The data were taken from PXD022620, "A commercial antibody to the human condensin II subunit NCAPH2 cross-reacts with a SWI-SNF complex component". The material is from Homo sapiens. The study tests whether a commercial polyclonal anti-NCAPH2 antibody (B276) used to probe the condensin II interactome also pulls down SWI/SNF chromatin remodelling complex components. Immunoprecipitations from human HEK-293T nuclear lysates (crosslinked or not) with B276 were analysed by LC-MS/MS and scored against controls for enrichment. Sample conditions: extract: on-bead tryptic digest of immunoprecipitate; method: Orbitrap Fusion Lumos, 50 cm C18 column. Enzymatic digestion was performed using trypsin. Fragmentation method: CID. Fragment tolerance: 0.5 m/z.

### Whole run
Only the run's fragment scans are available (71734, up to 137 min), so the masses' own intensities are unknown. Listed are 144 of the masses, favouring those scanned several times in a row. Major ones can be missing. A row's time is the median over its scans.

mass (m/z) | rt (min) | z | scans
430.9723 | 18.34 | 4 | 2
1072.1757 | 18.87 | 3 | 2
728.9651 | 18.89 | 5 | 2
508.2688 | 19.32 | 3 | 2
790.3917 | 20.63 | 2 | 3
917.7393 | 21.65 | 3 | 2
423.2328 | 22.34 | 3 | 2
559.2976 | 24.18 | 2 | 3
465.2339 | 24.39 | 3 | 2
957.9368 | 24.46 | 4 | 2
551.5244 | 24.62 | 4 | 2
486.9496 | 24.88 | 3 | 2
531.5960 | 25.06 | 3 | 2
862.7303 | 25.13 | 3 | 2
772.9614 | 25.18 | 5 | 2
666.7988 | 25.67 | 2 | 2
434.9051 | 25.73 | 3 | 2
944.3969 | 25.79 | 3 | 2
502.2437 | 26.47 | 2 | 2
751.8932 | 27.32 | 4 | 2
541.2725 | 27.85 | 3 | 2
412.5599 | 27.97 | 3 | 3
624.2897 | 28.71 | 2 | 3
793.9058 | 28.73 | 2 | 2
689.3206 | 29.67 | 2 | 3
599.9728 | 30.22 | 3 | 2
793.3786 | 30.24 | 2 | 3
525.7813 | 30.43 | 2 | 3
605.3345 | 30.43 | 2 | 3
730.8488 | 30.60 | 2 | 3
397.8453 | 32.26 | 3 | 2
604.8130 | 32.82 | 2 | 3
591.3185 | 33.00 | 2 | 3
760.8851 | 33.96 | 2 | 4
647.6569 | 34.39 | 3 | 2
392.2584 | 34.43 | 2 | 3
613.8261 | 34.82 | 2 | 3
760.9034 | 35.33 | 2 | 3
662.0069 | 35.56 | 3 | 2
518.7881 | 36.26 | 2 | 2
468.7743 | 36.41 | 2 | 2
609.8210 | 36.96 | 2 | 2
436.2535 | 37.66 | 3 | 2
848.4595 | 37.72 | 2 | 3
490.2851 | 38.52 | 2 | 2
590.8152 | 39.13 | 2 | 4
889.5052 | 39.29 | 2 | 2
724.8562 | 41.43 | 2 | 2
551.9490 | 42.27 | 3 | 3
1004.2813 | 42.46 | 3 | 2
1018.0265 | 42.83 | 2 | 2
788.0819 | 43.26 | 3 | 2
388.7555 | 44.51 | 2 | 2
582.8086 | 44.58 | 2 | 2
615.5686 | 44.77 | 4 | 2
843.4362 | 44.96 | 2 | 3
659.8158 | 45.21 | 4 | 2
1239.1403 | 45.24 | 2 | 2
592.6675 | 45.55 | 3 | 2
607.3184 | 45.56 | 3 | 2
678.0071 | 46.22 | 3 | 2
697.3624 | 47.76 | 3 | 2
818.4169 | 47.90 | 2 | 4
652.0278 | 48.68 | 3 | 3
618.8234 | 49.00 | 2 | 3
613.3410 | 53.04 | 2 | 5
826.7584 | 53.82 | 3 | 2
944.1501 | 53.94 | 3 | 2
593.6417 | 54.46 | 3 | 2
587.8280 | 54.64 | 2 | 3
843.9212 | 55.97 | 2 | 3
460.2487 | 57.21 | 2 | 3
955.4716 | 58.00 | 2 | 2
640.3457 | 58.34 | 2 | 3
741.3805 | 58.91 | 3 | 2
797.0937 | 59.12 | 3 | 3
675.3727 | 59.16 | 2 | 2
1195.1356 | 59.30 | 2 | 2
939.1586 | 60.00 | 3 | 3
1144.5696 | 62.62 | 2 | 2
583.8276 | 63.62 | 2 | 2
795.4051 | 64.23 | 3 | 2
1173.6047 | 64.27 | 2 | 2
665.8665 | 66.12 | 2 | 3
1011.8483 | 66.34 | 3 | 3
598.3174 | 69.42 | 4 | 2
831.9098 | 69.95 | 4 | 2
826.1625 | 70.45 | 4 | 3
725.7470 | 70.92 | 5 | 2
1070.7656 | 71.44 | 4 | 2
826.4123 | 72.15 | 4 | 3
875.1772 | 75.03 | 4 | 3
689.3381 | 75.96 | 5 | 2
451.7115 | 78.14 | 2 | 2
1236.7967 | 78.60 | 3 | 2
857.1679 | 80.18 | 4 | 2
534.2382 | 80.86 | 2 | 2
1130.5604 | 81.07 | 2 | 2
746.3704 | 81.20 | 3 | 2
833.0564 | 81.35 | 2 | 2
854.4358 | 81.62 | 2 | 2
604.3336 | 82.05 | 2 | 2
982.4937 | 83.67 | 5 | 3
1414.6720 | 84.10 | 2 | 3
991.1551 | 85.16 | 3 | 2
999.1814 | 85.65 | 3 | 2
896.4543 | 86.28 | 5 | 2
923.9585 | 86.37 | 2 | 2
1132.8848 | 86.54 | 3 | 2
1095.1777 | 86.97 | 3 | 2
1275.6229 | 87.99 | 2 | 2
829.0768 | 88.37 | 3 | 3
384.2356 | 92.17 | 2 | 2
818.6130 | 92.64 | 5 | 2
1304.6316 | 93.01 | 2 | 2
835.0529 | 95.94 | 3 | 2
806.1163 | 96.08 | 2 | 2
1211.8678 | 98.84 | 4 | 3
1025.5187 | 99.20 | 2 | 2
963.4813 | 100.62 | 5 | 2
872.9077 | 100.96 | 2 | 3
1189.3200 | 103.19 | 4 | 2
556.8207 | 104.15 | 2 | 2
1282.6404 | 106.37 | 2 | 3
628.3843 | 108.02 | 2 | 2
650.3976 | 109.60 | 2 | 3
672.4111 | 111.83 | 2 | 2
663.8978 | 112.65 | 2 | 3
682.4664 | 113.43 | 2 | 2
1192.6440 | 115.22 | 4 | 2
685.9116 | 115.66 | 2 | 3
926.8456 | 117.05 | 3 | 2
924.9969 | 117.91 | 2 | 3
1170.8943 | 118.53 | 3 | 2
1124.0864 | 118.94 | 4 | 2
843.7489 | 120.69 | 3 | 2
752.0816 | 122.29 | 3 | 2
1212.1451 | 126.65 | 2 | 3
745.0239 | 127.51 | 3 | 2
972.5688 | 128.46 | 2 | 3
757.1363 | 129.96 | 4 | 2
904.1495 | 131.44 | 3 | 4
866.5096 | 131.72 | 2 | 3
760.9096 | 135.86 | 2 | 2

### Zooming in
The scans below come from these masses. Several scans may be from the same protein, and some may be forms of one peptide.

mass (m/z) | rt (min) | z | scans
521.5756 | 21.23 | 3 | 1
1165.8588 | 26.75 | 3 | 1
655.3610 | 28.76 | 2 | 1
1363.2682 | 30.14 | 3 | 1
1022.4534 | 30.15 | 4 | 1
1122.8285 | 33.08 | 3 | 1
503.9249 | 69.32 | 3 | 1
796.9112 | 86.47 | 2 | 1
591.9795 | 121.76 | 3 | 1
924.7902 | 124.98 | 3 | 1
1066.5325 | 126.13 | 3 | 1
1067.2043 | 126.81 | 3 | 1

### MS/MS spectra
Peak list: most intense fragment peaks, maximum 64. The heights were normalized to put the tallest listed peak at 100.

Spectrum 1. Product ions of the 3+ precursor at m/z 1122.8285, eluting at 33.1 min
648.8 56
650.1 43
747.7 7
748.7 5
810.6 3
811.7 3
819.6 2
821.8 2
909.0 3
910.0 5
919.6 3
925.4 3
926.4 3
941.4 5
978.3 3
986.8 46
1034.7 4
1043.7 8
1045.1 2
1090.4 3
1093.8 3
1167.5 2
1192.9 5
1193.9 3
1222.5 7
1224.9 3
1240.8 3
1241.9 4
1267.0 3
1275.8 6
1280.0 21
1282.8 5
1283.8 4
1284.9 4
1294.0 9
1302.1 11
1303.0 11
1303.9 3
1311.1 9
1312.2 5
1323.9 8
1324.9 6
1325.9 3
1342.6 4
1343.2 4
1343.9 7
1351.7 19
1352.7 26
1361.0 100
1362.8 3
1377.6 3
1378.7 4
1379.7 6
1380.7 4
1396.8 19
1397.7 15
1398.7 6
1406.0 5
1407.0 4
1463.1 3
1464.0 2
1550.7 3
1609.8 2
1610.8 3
Putative peptide: NAEQNGPVDGQGDNPGPQAAEQGTDTAVPSDSDK
Assignment confidence: 0.90
Explained peaks: 919.6 (y9), 1034.7 (y10), 1192.9 (y12), 1406.0 (y29++), 1463.1 (y30++), 810.6 (b8), 1282.8 (b13), 1396.8 (b14), 1550.7 (b16), 1224.9 (b25++), 1193.9 (y12 iso1), 1283.8 (b13 iso1), 1397.7 (b14 iso1)

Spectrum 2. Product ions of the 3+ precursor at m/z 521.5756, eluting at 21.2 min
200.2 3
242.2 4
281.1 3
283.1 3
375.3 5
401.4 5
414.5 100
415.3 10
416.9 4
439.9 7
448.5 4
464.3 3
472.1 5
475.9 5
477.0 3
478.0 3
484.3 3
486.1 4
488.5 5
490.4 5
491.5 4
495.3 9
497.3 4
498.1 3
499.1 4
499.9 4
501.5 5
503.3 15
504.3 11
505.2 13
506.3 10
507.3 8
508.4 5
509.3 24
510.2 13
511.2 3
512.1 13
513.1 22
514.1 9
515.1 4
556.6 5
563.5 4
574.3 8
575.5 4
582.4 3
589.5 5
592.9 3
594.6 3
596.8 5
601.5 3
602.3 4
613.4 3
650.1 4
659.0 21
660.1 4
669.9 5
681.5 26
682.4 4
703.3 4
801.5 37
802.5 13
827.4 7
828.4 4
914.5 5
Putative peptide: DMNEKELEAQEAR
Assignment confidence: 0.90
Explained peaks: 375.3 (y3), 503.3 (y4), 574.3 (y5), 703.3 (y6), 659.0 (y11++), 495.3 (b8++)

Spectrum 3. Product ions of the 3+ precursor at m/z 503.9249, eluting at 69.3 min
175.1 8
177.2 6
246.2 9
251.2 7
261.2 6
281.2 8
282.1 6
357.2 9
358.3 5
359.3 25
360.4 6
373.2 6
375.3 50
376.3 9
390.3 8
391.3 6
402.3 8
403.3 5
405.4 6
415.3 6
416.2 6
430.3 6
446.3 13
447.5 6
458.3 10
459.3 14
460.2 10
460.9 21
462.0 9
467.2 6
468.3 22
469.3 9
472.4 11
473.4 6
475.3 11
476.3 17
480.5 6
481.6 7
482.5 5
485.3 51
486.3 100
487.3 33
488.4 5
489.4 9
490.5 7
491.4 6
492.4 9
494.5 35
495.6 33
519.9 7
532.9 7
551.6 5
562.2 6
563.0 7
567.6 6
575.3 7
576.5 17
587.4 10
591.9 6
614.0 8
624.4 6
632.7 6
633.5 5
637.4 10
Putative peptide: GKFLEMCNDLLAR
Assignment confidence: 0.90
Explained peaks: 175.1 (y1), 246.2 (y2), 359.3 (y3), 472.4 (y4), 587.4 (y5), 468.3 (y8++), 485.3 (y12+++), 446.3 (b4), 575.3 (b5), 576.5 (b10++), 360.4 (y3 iso1)

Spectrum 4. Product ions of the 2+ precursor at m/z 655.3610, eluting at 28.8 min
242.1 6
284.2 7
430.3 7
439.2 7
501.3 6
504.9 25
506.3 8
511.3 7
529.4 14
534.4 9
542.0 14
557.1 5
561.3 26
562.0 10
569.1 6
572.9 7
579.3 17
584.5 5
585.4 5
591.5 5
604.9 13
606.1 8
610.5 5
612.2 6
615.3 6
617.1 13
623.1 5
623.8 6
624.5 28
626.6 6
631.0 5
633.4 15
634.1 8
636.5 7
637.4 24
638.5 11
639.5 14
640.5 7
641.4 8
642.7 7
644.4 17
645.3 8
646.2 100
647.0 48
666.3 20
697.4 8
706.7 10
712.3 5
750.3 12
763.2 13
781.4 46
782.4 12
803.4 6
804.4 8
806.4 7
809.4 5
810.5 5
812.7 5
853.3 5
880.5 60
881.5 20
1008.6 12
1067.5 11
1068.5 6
Putative peptide: TSLKVDNLTYR
Assignment confidence: 0.99
Explained peaks: 439.2 (y3), 666.3 (y5), 781.4 (y6), 880.5 (y7), 1008.6 (y8), 504.9 (y8++), 561.3 (y9++), 604.9 (y10++), 430.3 (b4), 529.4 (b5), 644.4 (b6), 284.2 (b3-H2O), 511.3 (b5-H2O), 646.2 (precursor-H2O++), 645.3 (b6 iso1), 782.4 (y6 iso1), 881.5 (y7 iso1)

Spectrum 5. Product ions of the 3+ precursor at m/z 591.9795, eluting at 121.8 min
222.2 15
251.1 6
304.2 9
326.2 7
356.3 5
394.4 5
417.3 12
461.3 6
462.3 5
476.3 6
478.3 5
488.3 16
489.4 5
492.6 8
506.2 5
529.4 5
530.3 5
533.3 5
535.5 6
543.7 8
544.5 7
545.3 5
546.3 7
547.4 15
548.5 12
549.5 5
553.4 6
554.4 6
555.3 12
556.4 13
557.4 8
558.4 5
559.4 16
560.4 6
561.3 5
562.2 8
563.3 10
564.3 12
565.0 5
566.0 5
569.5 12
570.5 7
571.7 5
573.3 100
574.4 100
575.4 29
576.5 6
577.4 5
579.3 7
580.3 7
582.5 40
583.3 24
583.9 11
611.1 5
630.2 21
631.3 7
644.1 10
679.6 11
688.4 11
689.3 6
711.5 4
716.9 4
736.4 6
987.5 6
Putative peptide: GIDQCIPLFVEAALER
Assignment confidence: 0.90
Explained peaks: 304.2 (y2), 417.3 (y3), 488.3 (y4), 559.4 (y5), 688.4 (y6), 573.3 (y10++), 630.2 (b6), 987.5 (b9), 543.7 (b10++), 644.1 (b12++), 679.6 (b13++), 564.3 (y10-NH3++ or y10-H2O++), 489.4 (y4 iso1), 560.4 (y5 iso1), 631.3 (b6 iso1), 689.3 (y6 iso1)

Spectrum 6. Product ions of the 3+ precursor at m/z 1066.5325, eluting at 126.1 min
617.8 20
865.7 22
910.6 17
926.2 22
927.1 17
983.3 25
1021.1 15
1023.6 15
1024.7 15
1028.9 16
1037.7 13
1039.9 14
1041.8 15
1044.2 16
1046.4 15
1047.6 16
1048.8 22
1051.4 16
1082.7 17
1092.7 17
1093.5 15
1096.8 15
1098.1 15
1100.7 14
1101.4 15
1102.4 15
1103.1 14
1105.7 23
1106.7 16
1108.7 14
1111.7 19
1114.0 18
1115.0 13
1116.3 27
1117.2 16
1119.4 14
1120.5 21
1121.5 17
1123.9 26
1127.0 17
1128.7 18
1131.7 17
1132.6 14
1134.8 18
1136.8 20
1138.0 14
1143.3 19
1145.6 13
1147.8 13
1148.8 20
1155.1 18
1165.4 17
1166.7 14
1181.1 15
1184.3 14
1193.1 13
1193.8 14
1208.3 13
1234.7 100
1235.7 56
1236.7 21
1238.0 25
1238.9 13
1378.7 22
Putative peptide: FGGQLLSFDIGDQPVFEIPLSNVSQCTTGK
Assignment confidence: 0.60
Explained peaks: 1024.7 (y10), 1234.7 (y12), 910.6 (y17++), 1378.7 (b13), 926.2 (b17++), 1235.7 (y12 iso1)

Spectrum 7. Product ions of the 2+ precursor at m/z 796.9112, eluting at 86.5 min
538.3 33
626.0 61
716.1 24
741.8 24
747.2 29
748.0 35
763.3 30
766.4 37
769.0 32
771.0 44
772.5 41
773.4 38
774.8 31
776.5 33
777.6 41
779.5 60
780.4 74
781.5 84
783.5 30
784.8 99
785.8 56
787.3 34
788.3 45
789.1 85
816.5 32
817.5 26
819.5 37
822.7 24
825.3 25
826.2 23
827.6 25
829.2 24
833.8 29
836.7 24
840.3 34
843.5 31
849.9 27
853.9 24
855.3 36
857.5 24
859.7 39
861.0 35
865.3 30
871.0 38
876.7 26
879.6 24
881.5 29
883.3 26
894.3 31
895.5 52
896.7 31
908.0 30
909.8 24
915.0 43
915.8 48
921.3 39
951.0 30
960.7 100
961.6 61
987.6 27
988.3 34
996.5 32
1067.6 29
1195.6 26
Putative peptide: ADVIQATGDAICIFR
Assignment confidence: 0.60
Explained peaks: 538.3 (y4), 894.3 (y8), 788.3 (precursor-H2O++)

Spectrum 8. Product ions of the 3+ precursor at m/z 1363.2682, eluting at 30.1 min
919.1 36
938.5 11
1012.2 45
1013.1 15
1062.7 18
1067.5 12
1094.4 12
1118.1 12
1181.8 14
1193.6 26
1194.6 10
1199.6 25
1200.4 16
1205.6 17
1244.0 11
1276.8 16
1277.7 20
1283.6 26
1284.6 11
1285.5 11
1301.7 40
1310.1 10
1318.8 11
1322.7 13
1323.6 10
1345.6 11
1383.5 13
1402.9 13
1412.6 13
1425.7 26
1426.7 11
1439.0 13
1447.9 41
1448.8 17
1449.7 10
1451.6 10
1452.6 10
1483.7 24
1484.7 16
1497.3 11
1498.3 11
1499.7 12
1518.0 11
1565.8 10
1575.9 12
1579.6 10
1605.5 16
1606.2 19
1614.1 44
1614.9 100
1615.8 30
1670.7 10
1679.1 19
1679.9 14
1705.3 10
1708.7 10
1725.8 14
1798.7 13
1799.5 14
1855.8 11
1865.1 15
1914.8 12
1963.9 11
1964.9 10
Putative peptide: MQVDQEEPHVEEQQQQTPAENKAESEEMETSQAGSK as its M+1 isotope
Assignment confidence: 0.65
Competing matches: MQVDQEEPHVEEQQ[+0.9840]QQTPAENKAESEEMETSQAGSK - 0.05
Explained peaks (first sequence): 938.5 (y9), 1067.5 (y10), 1283.6 (y12), 1412.6 (y13), 1483.7 (y14), 1725.8 (y16), 1012.2 (y19++), 1062.7 (y20++), 1318.8 (y24++), 1383.5 (y25++), 1447.9 (y26++), 1497.3 (y27++), 1565.8 (y28++), 1614.1 (y29++), 1679.1 (y30++), 1205.6 (y32+++), 1865.1 (y33++), 1914.8 (y34++), 1276.8 (y34+++), 1193.6 (b10), 1322.7 (b11), 1451.6 (b12), 1579.6 (b13), 1963.9 (b16), 1402.9 (b24++), 1705.3 (b29++), 1285.5 (b34+++), 1094.4 (b9 or b28+++), 1181.8 (b20++ or y22-H2O++), 1194.6 (b10 iso1), 1284.6 (y12 iso1), 1323.6 (b11 iso1), 1452.6 (b12 iso1), 1484.7 (y14 iso1), 1964.9 (b16 iso1)

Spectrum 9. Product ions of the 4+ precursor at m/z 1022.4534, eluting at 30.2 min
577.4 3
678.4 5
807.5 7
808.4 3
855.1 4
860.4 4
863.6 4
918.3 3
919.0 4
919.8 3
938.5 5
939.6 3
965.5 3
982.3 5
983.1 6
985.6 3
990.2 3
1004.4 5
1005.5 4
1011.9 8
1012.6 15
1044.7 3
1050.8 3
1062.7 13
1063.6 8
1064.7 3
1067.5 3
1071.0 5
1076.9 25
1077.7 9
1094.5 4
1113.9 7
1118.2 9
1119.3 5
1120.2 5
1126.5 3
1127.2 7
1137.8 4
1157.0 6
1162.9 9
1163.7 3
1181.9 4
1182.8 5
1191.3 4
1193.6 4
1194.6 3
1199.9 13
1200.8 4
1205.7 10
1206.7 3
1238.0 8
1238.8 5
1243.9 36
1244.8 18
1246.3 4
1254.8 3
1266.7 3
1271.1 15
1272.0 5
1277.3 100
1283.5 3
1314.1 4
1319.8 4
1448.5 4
Putative peptide: MQVDQEEPHVEEQQQQTPAENKAESEEMETSQAGSK
Assignment confidence: 0.99
Explained peaks: 577.4 (y6), 678.4 (y7), 807.5 (y8), 938.5 (y9), 1067.5 (y10), 1283.5 (y12), 1062.7 (y20++), 1254.8 (y23++), 1076.9 (y29+++), 1162.9 (y31+++), 1205.7 (y32+++), 1243.9 (y33+++), 860.4 (b7), 1094.5 (b9), 1193.6 (b10), 808.4 (y8 iso1), 1194.6 (b10 iso1)

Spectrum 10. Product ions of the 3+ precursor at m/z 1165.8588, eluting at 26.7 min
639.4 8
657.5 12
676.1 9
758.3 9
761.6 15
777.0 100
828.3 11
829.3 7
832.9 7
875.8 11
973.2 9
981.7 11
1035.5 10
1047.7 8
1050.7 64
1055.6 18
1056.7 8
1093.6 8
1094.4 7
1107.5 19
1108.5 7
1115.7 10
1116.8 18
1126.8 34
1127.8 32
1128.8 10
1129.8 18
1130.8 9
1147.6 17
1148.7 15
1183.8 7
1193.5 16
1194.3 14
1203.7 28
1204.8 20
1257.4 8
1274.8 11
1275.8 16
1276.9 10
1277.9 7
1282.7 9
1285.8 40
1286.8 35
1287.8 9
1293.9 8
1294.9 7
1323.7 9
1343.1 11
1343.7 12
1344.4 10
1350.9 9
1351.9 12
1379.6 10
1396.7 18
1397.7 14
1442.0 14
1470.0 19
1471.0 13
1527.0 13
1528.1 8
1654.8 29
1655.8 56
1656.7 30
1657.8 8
Putative peptide: NAEQNGPVDGQGDNPGPQAAEQ[+0.9840]GTDTAVPSDSDKK
Assignment confidence: 0.35
Competing matches: NAEQNGPVDGQGDNPGPQ[+0.9840]AAEQGTDTAVPSDSDKK - 0.30
The doubt is over which residue is modified.
Explained peaks (first sequence): 1047.7 (y10), 1050.7 (y21++), 1107.5 (y22++), 777.0 (y23+++), 1193.5 (y24++), 1257.4 (y25++), 1285.8 (y26++), 1343.7 (y27++), 1442.0 (y29++), 1470.0 (y30++), 1655.8 (y33++), 1282.7 (b13), 1396.7 (b14), 1275.8 (b26++), 1093.6 (b11-NH3), 1379.6 (b14-NH3), 1397.7 (b14 iso1)

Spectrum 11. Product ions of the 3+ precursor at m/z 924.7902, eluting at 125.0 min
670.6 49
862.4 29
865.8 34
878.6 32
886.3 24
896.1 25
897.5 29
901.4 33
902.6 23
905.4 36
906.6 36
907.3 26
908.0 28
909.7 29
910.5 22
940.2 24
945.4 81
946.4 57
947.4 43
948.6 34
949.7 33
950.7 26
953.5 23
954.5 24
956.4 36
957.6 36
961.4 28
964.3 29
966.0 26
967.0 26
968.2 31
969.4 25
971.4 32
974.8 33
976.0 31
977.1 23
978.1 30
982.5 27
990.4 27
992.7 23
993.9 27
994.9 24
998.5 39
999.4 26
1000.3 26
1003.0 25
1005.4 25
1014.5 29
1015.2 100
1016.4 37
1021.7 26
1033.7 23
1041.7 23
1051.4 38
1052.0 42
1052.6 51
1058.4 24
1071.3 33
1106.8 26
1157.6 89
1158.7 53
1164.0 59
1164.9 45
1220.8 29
Putative peptide: GTSVVLICPQDGMEAIPNPFIQQQDA as its M+1 isotope
Assignment confidence: 0.30
Explained peaks: 1157.6 (y10), 670.6 (b7), 998.5 (b10), 999.4 (b10 iso1), 1158.7 (y10 iso1)

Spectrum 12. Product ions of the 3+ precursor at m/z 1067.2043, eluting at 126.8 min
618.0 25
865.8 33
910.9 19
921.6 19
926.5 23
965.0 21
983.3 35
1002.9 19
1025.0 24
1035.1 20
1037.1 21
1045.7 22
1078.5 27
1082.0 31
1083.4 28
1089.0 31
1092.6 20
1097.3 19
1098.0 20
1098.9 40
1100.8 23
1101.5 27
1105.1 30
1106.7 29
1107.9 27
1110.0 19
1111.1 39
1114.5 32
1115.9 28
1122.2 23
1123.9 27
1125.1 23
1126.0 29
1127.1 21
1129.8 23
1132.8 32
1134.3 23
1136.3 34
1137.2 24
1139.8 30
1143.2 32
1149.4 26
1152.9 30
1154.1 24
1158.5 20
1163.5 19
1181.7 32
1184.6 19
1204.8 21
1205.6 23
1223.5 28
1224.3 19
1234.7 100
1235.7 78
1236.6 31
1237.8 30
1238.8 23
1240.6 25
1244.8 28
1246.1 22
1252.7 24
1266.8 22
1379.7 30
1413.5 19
Putative peptide: unassigned

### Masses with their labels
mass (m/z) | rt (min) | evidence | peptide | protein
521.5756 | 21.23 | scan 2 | DMNEKELEAQEAR | PAF1
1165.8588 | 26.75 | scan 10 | NAEQNGPVDGQGDNPGPQAAEQ[+0.9840]GTDTAVPSDSDKK (only a guess) | HSPA4, if the peptide is right
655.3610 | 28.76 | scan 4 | TSLKVDNLTYR | SRSF2
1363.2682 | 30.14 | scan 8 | MQVDQEEPHVEEQQQQTPAENKAESEEMETSQAGSK as its M+1 isotope (uncertain) | HSPA4, if the peptide is right
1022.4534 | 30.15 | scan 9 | MQVDQEEPHVEEQQQQTPAENKAESEEMETSQAGSK | HSPA4
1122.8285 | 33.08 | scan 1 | NAEQNGPVDGQGDNPGPQAAEQGTDTAVPSDSDK | HSPA4
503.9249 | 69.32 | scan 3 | GKFLEMCNDLLAR | HSPA4
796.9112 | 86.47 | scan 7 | ADVIQATGDAICIFR (uncertain) | SSRP1, if the peptide is right
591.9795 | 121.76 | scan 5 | GIDQCIPLFVEAALER | IPO7
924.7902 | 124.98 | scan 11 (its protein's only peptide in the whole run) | GTSVVLICPQDGMEAIPNPFIQQQDA as its M+1 isotope (only a guess) | LSM7, if the peptide is right (rests on one peptide)
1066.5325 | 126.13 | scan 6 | FGGQLLSFDIGDQPVFEIPLSNVSQCTTGK (uncertain) | SSRP1, if the peptide is right
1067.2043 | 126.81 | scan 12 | unknown | -

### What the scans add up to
- Scans 1, 3 and 9: 3 peptides of Heat shock 70 kDa protein 4 (HSPA4, P34932). These scans cover residues 304-316, 522-557 and 799-832 of its 840 residues. Scans 8 and 10 may belong here too.